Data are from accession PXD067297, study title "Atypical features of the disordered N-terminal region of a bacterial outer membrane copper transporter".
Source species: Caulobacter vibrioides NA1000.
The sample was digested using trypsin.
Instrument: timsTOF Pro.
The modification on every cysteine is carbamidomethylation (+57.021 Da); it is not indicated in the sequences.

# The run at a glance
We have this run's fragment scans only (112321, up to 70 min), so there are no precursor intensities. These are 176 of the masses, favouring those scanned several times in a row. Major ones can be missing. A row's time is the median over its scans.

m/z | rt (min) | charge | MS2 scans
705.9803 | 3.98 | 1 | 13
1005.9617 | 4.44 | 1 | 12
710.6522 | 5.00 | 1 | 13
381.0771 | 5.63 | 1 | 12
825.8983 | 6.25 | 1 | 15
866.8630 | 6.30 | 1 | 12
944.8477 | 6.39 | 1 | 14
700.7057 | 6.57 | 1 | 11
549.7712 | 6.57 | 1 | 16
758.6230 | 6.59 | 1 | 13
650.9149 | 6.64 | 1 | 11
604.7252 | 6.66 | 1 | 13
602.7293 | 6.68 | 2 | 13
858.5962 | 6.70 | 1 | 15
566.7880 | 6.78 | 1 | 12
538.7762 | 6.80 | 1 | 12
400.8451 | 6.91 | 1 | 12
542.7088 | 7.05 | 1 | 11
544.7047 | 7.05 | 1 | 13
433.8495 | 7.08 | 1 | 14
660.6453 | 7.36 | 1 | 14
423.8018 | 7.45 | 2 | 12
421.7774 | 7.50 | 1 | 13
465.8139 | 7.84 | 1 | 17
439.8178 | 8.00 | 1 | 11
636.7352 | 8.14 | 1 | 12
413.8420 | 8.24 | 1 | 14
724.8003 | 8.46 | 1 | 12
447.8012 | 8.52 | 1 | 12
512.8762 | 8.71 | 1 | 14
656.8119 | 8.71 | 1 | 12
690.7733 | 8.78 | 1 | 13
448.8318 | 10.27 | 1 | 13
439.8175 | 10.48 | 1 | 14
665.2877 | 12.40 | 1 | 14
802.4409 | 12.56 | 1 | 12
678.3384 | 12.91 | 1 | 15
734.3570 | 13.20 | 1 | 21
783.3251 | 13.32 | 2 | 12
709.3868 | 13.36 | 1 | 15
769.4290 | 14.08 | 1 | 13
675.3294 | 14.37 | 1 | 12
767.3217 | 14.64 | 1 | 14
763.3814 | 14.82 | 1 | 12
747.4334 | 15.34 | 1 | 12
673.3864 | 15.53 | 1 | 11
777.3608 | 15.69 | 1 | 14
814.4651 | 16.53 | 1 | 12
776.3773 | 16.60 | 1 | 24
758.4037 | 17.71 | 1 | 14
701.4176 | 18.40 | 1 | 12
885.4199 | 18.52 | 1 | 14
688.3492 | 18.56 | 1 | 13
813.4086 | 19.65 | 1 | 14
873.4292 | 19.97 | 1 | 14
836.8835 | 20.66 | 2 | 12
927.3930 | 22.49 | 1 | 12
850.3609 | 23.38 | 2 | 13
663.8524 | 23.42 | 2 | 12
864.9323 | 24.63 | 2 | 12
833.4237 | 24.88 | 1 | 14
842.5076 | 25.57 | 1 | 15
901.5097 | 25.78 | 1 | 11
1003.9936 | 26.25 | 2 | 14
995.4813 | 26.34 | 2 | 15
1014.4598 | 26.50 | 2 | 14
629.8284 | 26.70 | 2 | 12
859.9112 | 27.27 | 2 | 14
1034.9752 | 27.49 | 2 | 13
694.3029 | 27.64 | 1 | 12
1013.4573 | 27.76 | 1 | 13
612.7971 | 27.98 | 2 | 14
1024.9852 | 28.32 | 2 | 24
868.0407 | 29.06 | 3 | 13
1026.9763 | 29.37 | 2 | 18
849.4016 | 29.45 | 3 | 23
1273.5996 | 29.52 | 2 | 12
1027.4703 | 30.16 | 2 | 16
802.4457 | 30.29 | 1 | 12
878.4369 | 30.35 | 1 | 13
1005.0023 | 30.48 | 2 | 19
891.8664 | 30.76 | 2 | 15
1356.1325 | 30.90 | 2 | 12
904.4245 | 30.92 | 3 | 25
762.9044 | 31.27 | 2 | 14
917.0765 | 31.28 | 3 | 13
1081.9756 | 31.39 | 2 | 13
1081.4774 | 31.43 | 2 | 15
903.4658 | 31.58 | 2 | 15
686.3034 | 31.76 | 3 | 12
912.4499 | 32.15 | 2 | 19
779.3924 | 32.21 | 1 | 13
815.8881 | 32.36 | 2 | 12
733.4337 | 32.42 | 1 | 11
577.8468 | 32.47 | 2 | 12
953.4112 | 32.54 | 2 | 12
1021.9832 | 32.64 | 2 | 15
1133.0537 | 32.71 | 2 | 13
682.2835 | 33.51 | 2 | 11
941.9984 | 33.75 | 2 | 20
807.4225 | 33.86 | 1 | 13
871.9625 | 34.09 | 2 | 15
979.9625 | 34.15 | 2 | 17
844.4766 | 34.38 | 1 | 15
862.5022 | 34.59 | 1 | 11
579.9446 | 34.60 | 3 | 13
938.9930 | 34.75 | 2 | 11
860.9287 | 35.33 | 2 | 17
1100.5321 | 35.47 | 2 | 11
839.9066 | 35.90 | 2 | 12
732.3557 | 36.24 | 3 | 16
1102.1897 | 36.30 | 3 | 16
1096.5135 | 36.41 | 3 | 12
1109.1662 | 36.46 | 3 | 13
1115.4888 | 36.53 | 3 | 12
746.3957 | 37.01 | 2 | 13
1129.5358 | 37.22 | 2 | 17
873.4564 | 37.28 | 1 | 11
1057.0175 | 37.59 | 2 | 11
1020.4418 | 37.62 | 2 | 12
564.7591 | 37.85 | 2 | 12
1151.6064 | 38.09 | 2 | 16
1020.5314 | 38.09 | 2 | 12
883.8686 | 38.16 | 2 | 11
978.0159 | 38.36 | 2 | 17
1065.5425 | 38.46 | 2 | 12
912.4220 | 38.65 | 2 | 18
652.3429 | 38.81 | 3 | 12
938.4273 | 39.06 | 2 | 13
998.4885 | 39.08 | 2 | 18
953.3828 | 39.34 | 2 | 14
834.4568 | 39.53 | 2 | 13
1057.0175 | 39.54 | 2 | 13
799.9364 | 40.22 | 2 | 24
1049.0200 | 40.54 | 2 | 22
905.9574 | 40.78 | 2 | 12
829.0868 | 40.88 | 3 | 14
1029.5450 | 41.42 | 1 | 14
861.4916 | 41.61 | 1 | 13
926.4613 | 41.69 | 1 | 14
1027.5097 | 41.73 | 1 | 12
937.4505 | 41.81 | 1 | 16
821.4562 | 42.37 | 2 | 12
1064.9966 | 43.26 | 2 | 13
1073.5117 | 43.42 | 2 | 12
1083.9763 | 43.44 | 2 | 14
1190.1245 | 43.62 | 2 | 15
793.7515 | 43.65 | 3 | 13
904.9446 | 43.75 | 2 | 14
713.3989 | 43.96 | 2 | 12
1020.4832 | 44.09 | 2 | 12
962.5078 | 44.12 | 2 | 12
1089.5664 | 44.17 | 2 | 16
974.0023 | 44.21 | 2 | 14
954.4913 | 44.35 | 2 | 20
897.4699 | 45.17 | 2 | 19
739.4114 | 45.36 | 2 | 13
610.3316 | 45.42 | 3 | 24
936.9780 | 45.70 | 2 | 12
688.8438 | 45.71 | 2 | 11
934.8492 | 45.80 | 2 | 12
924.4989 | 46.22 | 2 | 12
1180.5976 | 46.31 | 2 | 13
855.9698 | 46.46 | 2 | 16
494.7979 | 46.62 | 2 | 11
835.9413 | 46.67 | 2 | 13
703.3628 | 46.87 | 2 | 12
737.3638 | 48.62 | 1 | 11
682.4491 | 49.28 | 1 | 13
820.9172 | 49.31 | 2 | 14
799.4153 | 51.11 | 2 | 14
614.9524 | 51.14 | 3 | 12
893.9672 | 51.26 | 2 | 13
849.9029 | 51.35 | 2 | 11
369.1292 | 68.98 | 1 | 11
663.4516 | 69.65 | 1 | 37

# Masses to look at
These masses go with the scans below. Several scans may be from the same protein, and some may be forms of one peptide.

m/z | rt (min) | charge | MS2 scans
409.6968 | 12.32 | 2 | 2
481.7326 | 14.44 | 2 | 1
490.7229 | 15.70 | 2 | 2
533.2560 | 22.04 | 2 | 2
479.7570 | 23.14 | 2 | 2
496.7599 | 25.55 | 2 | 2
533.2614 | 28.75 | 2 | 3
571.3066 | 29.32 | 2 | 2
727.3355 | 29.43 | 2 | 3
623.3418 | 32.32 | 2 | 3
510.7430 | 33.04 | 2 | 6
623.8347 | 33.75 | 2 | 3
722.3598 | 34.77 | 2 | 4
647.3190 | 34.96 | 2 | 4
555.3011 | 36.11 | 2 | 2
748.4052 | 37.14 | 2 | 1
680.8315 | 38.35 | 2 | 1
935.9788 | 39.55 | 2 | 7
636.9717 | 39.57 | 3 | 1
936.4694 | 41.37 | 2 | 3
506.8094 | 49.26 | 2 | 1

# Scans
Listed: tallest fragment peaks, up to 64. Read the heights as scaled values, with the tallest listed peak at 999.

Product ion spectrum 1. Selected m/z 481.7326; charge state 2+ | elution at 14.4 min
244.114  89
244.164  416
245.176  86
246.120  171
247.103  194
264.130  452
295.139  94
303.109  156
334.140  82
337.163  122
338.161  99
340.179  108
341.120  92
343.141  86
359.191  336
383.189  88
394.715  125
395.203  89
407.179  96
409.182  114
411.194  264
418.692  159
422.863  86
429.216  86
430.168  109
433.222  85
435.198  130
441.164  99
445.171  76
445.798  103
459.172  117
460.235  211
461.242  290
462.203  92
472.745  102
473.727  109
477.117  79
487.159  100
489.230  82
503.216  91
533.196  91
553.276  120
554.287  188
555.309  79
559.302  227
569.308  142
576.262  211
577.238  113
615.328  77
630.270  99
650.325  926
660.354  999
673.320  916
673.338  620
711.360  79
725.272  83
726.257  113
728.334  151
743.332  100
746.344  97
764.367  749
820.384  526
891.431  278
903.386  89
Fragment ions:
mz,ion
244.164,y2
303.109,b3
359.191,y3
460.235,y4
503.216,b5
559.302,y5
660.354,y6
820.384,y7
891.431,y8
Matches: {"AACTVTDPK": "99%"}
From: TonB-dependent receptor (CCNA_02048, A0A0H3C9P0)

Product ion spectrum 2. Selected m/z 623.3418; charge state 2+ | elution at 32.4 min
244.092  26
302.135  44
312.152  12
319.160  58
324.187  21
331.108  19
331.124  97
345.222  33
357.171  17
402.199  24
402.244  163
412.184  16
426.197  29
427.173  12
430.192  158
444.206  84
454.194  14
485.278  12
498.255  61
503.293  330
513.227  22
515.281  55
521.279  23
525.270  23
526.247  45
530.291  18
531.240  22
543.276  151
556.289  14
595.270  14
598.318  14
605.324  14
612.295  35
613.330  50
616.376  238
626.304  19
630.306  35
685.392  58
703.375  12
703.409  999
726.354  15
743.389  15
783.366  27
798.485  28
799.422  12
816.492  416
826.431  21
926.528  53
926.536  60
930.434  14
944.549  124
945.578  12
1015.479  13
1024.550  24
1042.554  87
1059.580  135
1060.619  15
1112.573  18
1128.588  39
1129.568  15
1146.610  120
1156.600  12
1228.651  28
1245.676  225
Fragment ions:
mz,ion
244.092,internal DQ
302.135,b3
331.124,internal SDQ
345.222,y3
402.199,a4
402.244,y4
412.184,b4-H2O
430.192,b4
444.206,internal SDQL
485.278,y5-H2O
503.293,y5
515.281,a5
525.270,b5-H2O
526.247,b5-NH3
530.291,y10++
543.276,b5
612.295,b6-H2O
616.376,y6
630.306,b6
685.392,y7-H2O
703.409,y7
743.389,b7
798.485,y8-H2O
816.492,y8
826.431,b8-H2O
926.536,y9-H2O
944.549,y9
1042.554,y10-NH3
1059.580,y10
1128.588,y11-H2O
1146.610,y11
1245.676,p
Matches: {"VSDQLSLTGGLR": "99%"}
From: TonB-dependent receptor (CCNA_02048, A0A0H3C9P0)

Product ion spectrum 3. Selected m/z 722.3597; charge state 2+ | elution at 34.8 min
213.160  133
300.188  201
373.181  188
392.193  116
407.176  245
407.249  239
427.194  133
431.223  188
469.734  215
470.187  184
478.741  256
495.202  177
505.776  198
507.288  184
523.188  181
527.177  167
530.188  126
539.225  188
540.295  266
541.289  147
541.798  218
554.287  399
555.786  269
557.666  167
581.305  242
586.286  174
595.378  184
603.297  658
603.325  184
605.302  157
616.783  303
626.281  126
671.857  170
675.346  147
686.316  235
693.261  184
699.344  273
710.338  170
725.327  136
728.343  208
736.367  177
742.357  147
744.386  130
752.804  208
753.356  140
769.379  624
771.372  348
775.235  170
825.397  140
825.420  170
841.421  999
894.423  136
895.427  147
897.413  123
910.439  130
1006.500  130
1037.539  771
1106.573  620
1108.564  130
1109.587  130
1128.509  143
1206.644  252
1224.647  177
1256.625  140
Fragment ions:
mz,ion
213.160,b2
300.188,b3
407.176,y4
603.297,y6
699.344,b7
753.356,b8-NH3
841.421,b9
1037.539,b11
1106.573,b12-H2O
Matches: {"VLSGPNMAAPVSVSD": "65%"}
From: TonB-dependent receptor (CCNA_02048, A0A0H3C9P0), if the peptide is right

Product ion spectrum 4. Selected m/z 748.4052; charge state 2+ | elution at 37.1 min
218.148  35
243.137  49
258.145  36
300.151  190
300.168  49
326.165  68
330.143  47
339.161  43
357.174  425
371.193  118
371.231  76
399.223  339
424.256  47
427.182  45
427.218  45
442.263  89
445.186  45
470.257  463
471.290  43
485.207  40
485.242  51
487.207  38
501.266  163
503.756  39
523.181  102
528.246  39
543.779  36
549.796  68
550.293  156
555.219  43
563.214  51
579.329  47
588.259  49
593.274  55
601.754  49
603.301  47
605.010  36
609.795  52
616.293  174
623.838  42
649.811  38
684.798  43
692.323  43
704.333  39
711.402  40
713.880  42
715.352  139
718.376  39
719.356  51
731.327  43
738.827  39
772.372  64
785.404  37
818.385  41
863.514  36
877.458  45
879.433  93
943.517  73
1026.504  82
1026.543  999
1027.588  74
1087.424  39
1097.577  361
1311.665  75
Fragment ions:
mz,ion
218.148,y2
300.151,b3
399.223,b4
442.263,a5
470.257,b5
501.266,y5
616.293,y6
715.352,y7
1026.543,y10
1097.577,y11
1311.665,y13
Matches: {"ALDVAPTIVDPADAK": "99%"}
From: Phospholipid-lipopolysaccharide ABC transporter (CCNA_00307, A0A0H3C504)

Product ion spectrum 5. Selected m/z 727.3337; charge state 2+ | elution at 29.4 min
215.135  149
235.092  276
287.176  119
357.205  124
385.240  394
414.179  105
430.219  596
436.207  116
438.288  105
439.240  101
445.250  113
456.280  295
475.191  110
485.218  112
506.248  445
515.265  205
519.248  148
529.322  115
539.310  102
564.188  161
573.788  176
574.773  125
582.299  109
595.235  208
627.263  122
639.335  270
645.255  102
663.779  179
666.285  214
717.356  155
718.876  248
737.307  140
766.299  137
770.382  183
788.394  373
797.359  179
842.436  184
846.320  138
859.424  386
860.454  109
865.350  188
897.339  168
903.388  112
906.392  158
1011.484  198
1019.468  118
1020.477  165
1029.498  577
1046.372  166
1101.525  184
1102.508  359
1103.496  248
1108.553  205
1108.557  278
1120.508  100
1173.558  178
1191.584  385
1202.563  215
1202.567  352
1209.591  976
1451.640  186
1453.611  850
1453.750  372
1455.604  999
Fragment ions:
mz,ion
235.092,y2
385.240,b4
456.280,b5
539.310,b6-H2O
595.235,y5
717.356,b7
737.307,y7
770.382,b8-H2O
788.394,b8
859.424,b9
897.339,y8
1019.468,b10
1102.508,b11-H2O
1120.508,b11
Matches: {"TLAVATCAACTVTD": "99%"}
From: TonB-dependent receptor (CCNA_02048, A0A0H3C9P0)

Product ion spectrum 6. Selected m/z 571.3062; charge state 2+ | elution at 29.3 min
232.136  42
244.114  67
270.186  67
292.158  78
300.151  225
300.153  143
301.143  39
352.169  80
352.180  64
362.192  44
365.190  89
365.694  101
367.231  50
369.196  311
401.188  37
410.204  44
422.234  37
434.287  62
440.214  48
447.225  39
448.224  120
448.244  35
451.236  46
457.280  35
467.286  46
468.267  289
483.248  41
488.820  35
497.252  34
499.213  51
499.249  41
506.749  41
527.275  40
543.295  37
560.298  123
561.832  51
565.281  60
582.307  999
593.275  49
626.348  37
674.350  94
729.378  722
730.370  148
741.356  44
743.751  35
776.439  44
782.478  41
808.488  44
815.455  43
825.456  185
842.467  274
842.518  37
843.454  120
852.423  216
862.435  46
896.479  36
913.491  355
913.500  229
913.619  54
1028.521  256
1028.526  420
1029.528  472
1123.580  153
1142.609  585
Fragment ions:
mz,ion
232.136,y2
300.153,b3
352.169,y3-NH3
365.190,y6++
369.196,y3
447.225,b8-NH3++
451.236,y4-NH3
468.267,y4
560.298,b5
565.281,y5-NH3
582.307,y5
674.350,b6
729.378,y6
842.467,y7
896.479,y8-NH3
913.500,y8
1028.526,y9
1029.528,y9 iso1
Matches: {"LDALFNVHGR": "99%"}
From: TonB-dependent receptor (CCNA_02048, A0A0H3C9P0)

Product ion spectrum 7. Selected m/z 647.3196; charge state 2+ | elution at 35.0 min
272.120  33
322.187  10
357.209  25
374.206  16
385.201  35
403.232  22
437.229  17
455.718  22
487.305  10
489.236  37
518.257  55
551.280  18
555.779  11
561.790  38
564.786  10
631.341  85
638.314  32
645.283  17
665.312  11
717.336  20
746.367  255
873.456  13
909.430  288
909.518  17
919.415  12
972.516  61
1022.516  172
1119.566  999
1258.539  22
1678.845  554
Fragment ions:
mz,ion
374.206,internal PLY
403.232,y3
489.236,internal PLYD
518.257,y4
551.280,y9-H2O++
564.786,b10-H2O++
631.341,y5
638.314,p-H2O++
645.283,b6-H2O
746.367,y6
909.430,y7
1022.516,y8
1119.566,y9
Matches: {"SSPLYDLDRVE": "99%"}
From: TonB-dependent receptor (CCNA_02048, A0A0H3C9P0)

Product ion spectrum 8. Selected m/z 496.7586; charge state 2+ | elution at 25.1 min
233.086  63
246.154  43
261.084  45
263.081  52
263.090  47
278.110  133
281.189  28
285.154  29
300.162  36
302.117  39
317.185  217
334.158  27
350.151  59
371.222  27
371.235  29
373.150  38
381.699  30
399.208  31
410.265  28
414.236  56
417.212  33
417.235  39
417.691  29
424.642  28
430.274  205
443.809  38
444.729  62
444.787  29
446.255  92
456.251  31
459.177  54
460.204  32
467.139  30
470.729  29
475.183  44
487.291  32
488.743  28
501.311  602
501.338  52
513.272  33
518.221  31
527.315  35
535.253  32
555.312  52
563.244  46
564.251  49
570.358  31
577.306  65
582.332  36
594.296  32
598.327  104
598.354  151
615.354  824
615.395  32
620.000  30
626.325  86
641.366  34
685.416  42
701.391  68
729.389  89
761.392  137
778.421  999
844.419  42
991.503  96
Fragment ions:
mz,ion
246.154,y2
278.110,internal YN
300.162,y3-NH3
430.274,y4
475.183,b4-NH3
501.311,y5
563.244,b5
598.327,y6-NH3
615.354,y6
761.392,y7-NH3
778.421,y7
Matches: {"DVYNAIAAR": "99%"}
From: GntR-family transcriptional regulator (CCNA_00824, A0A0H3C5M5)

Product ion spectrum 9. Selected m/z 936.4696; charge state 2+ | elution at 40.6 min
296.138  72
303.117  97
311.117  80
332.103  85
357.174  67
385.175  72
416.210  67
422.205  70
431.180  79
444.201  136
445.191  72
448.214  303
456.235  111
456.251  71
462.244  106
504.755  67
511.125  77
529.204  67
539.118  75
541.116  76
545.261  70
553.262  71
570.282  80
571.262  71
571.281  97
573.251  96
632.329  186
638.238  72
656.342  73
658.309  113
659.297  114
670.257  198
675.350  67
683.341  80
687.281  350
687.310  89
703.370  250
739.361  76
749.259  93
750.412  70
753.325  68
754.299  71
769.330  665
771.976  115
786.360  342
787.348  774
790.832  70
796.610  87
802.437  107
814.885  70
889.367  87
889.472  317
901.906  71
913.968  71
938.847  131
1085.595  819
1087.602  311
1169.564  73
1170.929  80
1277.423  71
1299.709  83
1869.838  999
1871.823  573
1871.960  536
Fragment ions:
mz,ion
332.103,b3
357.174,internal N(deam)LQ
431.180,y4-NH3
445.191,b4
448.214,y4
573.251,b5
632.329,y6
670.257,b6-H2O
703.370,y7
769.330,b7-H2O
787.348,b7
802.437,y8
889.472,y9
1085.595,y11
1169.564,b11
Matches: {"SEN(deam)LQDVPVSVAAISGER": "75%", "SENLQ(deam)DVPVSVAAISGER": "20%"}
The site of the modification is ambiguous.
From: TonB-dependent receptor (CCNA_02048, A0A0H3C9P0)

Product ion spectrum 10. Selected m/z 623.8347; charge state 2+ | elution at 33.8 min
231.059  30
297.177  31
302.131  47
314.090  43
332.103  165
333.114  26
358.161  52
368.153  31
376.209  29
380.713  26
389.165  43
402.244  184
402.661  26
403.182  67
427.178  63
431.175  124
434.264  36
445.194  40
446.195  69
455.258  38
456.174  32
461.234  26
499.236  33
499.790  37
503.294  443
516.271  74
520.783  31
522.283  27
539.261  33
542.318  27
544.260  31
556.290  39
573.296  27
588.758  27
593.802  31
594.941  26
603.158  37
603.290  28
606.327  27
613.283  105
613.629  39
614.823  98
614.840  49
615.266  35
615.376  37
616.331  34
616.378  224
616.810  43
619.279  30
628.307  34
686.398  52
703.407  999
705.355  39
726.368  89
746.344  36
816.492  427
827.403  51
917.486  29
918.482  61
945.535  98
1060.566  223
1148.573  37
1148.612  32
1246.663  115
Relative to scan 2, the neutral mass is about 0.99 Da heavier. Shared peaks include scan 2's b3, y4, y5, y6, y7 and y8. Moved by the same mass: scan 2's b4 to 431.175, b5 to 544.260, y9 to 945.535, y10 to 1060.566.
Fragment ions:
mz,ion
302.131,b3
358.161,internal DQ(deam)L
402.244,y4
403.182,a4
431.175,b4
445.194,internal SDQ(deam)L
503.294,y5
544.260,b5
613.283,b6-H2O
614.823,p-H2O++
616.378,y6
703.407,y7
726.368,b7-H2O
816.492,y8
827.403,b8-H2O
945.535,y9
1060.566,y10
1246.663,p
Matches: {"VSDQ(deam)LSLTGGLR": "99%"}
From: TonB-dependent receptor (CCNA_02048, A0A0H3C9P0)

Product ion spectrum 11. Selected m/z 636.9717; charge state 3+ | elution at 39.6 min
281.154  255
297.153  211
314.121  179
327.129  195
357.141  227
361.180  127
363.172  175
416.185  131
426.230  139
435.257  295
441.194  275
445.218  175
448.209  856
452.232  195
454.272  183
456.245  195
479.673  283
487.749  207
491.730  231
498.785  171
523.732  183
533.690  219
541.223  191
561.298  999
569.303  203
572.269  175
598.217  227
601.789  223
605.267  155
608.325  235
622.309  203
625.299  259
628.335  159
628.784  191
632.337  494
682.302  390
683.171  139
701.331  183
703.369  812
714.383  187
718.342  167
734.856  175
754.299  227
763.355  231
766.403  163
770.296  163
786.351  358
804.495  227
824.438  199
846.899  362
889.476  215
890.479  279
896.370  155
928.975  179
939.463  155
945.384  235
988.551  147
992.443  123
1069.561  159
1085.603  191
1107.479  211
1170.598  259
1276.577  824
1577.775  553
Fragment ions:
mz,ion
281.154,y5++
361.180,y3
448.209,y4
561.298,y5
572.269,b5
632.337,y6
703.369,y7
846.899,y16++
889.476,y9
988.551,y10
1085.603,y11
1107.479,b10
Matches: {"SENLQDVPVSVAAISGER and a calcium ion in place of two protons (+37.947 Da), position not fixed by the fragments": "90%"}
From: TonB-dependent receptor (CCNA_02048, A0A0H3C9P0)

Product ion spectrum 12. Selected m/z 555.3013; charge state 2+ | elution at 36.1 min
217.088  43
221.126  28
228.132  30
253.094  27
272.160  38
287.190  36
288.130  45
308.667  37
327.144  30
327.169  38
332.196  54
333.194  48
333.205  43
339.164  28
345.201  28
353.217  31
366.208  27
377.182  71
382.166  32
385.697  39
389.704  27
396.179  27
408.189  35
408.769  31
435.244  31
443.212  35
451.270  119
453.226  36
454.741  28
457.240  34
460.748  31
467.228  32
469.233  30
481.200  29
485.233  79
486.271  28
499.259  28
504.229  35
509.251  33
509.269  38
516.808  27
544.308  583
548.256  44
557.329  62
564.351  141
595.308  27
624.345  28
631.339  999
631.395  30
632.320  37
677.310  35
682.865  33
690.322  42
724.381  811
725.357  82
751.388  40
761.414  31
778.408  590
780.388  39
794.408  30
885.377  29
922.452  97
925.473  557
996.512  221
Fragment ions:
mz,ion
272.160,y3-NH3
332.196,b3
389.704,y8++
544.308,y6
631.339,y7
778.408,y8
925.473,y9
996.512,y10
Matches: {"IAFFSPASAAK": "99%"}
From: TonB-dependent receptor (CCNA_02048, A0A0H3C9P0)

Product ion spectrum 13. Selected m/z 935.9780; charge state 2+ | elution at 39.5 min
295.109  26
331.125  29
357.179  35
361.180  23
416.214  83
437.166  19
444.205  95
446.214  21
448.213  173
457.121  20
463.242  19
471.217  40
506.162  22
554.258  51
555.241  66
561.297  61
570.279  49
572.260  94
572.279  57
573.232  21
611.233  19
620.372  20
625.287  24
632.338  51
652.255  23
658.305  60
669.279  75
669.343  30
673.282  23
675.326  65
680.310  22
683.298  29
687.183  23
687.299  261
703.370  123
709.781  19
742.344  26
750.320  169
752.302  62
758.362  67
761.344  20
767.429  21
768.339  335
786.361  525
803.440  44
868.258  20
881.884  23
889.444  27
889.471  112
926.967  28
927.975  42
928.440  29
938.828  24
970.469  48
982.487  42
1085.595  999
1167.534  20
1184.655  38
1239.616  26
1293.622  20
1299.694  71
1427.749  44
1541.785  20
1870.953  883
Against scan 11, this peptide measures about 37.95 Da lighter. The peaks in common include that scan's b5, y3, y4, y5, y6, y7, y9 and y11.
Fragment ions:
mz,ion
331.125,b3
357.179,internal ENL
361.180,y3
416.214,a4
444.205,b4
448.213,y4
471.217,internal NLQD
554.258,b5-H2O
555.241,b5-NH3
561.297,y5
572.260,b5
632.338,y6
669.279,b6-H2O
687.299,b6
703.370,y7
758.362,a7
768.339,b7-H2O
786.361,b7
889.471,y9
926.967,p-H2O++
982.487,b9
1085.595,y11
1184.655,y12
1239.616,b12
1293.622,b13-NH3
1299.694,y13
1427.749,y14
1870.953,p
Matches: {"SENLQDVPVSVAAISGER": "99%"}
From: TonB-dependent receptor (CCNA_02048, A0A0H3C9P0)

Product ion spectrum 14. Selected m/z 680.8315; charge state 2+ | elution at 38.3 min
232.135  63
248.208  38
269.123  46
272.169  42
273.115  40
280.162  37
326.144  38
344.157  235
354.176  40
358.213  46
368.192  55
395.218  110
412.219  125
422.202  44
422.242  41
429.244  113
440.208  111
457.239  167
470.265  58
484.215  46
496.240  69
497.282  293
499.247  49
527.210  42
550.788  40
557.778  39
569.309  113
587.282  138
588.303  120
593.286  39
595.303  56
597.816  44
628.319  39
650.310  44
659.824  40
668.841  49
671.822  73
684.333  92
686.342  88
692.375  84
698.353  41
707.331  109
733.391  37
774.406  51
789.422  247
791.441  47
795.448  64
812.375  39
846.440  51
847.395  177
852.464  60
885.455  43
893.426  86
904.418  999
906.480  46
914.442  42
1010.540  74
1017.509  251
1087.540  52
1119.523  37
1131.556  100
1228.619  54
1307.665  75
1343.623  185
Fragment ions:
mz,ion
326.144,b4-H2O
344.157,b4
422.242,y4
429.244,a5
440.208,b5-NH3
457.239,b5
569.309,y5
593.286,y11-NH3++
671.822,p-H2O++
684.333,y6
847.395,y7
904.418,y8
1017.509,y9
1131.556,y10
Matches: {"ASANIGYDFGFAK": "99%"}
From: TonB-dependent receptor (CCNA_02048, A0A0H3C9P0)

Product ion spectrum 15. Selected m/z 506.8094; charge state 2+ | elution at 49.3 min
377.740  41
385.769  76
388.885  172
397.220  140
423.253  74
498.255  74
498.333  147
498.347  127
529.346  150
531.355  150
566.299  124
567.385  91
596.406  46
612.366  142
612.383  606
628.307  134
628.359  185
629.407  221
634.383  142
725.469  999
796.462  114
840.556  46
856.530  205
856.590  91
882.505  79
Fragment ions:
mz,ion
498.255,b5-NH3
498.347,y4
612.383,y5
628.359,b6
725.469,y6
Matches: {"SSILNLIPR": "99%"}
From: Phospholipid-lipopolysaccharide ABC transporter (CCNA_00307, A0A0H3C504)

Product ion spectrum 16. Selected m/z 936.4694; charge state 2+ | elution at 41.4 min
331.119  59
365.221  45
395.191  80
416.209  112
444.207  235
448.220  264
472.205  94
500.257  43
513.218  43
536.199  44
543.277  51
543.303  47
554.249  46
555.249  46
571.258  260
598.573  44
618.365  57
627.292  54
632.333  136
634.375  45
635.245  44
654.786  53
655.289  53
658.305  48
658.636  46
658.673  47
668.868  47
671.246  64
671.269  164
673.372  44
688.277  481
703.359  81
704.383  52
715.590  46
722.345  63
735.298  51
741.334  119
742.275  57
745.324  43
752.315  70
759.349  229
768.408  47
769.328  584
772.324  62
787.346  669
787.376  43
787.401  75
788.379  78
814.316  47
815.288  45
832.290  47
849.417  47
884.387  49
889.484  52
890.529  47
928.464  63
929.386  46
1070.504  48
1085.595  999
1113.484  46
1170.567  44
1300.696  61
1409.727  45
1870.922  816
Relative to scan 13, this peptide measures about 0.98 Da heavier. Recurring here: scan 13's b3, b4, y4, y6, y9 and y11. Shifted by that mass: scan 13's b6 to 688.277, b7 to 787.346.
Fragment ions:
mz,ion
331.119,b3
444.207,b4
448.220,y4
472.205,internal NLQ(deam)D
543.303,y11++
555.249,b5-H2O
632.333,y6
671.246,b6-NH3
688.277,b6
759.349,a7
769.328,b7-H2O
787.346,b7
884.387,b8
889.484,y9
1070.504,b10
1085.595,y11
Matches: {"SENLQ(deam)DVPVSVAAISGER": "95%"}
From: TonB-dependent receptor (CCNA_02048, A0A0H3C9P0)

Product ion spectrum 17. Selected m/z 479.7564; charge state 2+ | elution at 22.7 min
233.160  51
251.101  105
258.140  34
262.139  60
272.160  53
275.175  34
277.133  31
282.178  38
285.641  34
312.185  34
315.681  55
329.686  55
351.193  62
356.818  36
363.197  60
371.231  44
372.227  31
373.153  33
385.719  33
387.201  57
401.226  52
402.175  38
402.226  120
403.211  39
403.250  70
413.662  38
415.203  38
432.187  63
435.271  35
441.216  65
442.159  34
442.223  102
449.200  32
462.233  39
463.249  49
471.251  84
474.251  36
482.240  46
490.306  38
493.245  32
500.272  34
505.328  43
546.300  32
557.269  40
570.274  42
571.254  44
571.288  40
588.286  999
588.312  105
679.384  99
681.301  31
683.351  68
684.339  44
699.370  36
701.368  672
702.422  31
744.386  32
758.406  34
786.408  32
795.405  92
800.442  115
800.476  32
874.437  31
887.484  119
Fragment ions:
mz,ion
351.193,y5++
371.231,b4
441.216,y3
471.251,p-NH3++
571.254,y4-NH3
588.286,y4
684.339,y5-NH3
701.368,y5
800.442,y6
887.484,y7
Matches: {"ASVLFQ(deam)HR": "98%"}
From: TonB-dependent receptor (CCNA_02048, A0A0H3C9P0)

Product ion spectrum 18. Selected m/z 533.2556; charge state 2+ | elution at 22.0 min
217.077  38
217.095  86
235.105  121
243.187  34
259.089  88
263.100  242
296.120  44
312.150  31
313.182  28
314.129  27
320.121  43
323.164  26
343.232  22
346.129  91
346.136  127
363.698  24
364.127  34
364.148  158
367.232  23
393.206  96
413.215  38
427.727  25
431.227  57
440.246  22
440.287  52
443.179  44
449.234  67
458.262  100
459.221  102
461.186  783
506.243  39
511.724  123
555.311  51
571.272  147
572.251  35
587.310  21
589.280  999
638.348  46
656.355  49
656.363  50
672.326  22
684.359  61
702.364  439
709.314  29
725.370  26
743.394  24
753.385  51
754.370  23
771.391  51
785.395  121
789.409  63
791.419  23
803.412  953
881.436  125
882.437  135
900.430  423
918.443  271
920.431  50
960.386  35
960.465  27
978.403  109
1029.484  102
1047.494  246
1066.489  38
Fragment ions:
mz,ion
235.105,a2
259.089,y2-H2O
263.100,b2
343.232,internal TIK
346.136,b3-H2O
364.148,b3
393.206,y7-H2O++
440.287,internal TIKP
443.179,y4-H2O
459.221,b4-H2O
461.186,y4
571.272,y5-H2O
572.251,y5-NH3
587.310,b5-H2O
589.280,y5
702.364,y6
785.395,y7-H2O
789.409,b7
803.412,y7
Matches: {"FDTIKPSEE": "99%"}
From: TonB-dependent receptor (CCNA_02048, A0A0H3C9P0)

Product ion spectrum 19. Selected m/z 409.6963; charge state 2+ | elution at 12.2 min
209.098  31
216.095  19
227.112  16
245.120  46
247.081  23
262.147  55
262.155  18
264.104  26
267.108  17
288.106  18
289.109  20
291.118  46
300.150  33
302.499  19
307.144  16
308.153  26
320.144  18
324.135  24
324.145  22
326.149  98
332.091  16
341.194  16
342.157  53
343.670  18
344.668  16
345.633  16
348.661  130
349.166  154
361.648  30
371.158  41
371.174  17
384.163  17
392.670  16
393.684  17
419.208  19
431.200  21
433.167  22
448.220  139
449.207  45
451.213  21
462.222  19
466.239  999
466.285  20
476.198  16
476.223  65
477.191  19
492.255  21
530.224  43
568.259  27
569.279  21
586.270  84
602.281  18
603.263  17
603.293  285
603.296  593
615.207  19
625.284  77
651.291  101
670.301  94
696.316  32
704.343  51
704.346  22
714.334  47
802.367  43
Fragment ions:
mz,ion
216.095,b2
245.120,y2-NH3
342.157,internal HGF
343.670,y6-H2O++
449.207,y4-NH3
466.239,y4
586.270,y5-NH3
603.296,y5
704.346,y6
Matches: {"NTHGFSR": "95%"}
From: TonB-dependent receptor (CCNA_02048, A0A0H3C9P0)

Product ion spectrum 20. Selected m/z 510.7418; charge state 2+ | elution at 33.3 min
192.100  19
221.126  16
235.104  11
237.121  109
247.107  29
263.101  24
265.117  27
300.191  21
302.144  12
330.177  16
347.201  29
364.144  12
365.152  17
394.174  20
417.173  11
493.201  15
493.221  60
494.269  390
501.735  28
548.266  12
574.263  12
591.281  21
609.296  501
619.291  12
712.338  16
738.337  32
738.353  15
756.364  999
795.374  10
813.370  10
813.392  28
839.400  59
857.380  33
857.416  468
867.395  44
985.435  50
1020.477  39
Fragment ions:
mz,ion
237.121,a2
247.107,b2-H2O
263.101,internal FD
265.117,b2
330.177,y3-NH3
347.201,y3
394.174,b3-H2O
494.269,y4
501.735,p-H2O++
591.281,y5-H2O
609.296,y5
738.353,y6-H2O
756.364,y6
839.400,y7-H2O
857.416,y7
1020.477,p
Matches: {"YTFDFTAR": "99%"}
From: TonB-dependent receptor (CCNA_02048, A0A0H3C9P0)

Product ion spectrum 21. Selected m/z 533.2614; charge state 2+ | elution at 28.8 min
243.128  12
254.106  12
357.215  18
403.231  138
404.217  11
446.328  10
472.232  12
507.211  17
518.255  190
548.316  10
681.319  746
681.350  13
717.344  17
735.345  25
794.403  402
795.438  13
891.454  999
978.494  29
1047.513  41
Compared with scan 7, this peptide measures about 228.12 Da lighter. Shifted by that mass: that scan's y5 to 403.231 (y3 here), y6 to 518.255 (y4 here), y7 to 681.319 (y5 here), y8 to 794.403 (y6 here), y9 to 891.454 (y7 here).
Fragment ions:
mz,ion
403.231,y3
507.211,internal YDLD
518.255,y4
681.319,y5
717.344,internal PLYDLD
794.403,y6
891.454,y7
978.494,y8
Matches: {"SSPLYDLDR": "99%"}
From: TonB-dependent receptor (CCNA_02048, A0A0H3C9P0)

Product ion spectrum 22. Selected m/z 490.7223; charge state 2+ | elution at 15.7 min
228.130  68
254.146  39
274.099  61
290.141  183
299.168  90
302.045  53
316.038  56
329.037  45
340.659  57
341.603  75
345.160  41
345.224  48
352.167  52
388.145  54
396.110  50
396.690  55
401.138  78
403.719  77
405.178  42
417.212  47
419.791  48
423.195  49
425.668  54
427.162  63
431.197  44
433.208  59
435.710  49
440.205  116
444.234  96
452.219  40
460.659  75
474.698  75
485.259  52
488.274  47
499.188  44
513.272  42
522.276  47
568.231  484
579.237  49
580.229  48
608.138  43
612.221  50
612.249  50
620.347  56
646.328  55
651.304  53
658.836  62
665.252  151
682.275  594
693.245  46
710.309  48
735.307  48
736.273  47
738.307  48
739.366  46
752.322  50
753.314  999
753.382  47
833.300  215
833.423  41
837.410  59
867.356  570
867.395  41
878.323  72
Fragment ions:
mz,ion
228.130,b2
290.141,y2
299.168,b3
388.145,y3-NH3
405.178,y3
425.668,y7-NH3++
568.231,y4
665.252,y5-NH3
682.275,y5
735.307,y6-H2O
736.273,y6-NH3
753.314,y6
867.356,y7
Matches: {"LNANYDRD": "99%"}
From: TonB-dependent receptor (CCNA_02048, A0A0H3C9P0)

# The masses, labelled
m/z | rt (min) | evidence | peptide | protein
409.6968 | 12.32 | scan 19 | NTHGFSR | TonB-dependent receptor (A0A0H3C9P0)
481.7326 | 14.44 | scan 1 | AACTVTDPK | TonB-dependent receptor (A0A0H3C9P0)
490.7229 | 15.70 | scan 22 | LNANYDRD | TonB-dependent receptor (A0A0H3C9P0)
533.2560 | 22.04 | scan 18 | FDTIKPSEE | TonB-dependent receptor (A0A0H3C9P0)
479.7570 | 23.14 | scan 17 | ASVLFQ(deam)HR | TonB-dependent receptor (A0A0H3C9P0)
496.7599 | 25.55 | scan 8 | DVYNAIAAR | GntR-family transcriptional regulator (A0A0H3C5M5)
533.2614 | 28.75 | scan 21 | SSPLYDLDR | TonB-dependent receptor (A0A0H3C9P0)
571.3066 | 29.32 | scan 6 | LDALFNVHGR | TonB-dependent receptor (A0A0H3C9P0)
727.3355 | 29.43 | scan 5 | TLAVATCAACTVTD | TonB-dependent receptor (A0A0H3C9P0)
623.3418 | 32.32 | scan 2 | VSDQLSLTGGLR | TonB-dependent receptor (A0A0H3C9P0)
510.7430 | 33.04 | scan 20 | YTFDFTAR | TonB-dependent receptor (A0A0H3C9P0)
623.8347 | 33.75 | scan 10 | VSDQ(deam)LSLTGGLR | TonB-dependent receptor (A0A0H3C9P0)
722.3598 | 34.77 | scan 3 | VLSGPNMAAPVSVSD (uncertain) | TonB-dependent receptor (A0A0H3C9P0), if the peptide is right
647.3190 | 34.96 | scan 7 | SSPLYDLDRVE | TonB-dependent receptor (A0A0H3C9P0)
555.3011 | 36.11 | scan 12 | IAFFSPASAAK | TonB-dependent receptor (A0A0H3C9P0)
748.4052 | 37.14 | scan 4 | ALDVAPTIVDPADAK | Phospholipid-lipopolysaccharide ABC transporter (A0A0H3C504)
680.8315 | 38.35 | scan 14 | ASANIGYDFGFAK | TonB-dependent receptor (A0A0H3C9P0)
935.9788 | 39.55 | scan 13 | SENLQDVPVSVAAISGER | TonB-dependent receptor (A0A0H3C9P0)
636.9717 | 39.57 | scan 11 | SENLQDVPVSVAAISGER plus a calcium ion in place of two protons (+37.947 Da), site not determined | TonB-dependent receptor (A0A0H3C9P0)
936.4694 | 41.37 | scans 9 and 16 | SENLQ(deam)DVPVSVAAISGER | TonB-dependent receptor (A0A0H3C9P0)
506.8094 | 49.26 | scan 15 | SSILNLIPR | Phospholipid-lipopolysaccharide ABC transporter (A0A0H3C504)

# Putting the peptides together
- Scans 1, 2, 5, 6, 7, 9, 10, 11, 12, 13, 14, 16, 17, 18, 19, 20, 21 and 22: 14 peptides of TonB-dependent receptor (CCNA_02048, A0A0H3C9P0). These scans cover residues 49-66, 134-144, 165-173, 207-214, 249-258, 279-286, 305-317, 326-332, 420-431, 492-502, 590-605 and 624-631 of its 726 residues. Scan 3 may belong here too.
- Scans 4 and 15: 2 peptides of Phospholipid-lipopolysaccharide ABC transporter (CCNA_00307, A0A0H3C504). These scans cover residues 334-348 and 397-405 of its 607 residues.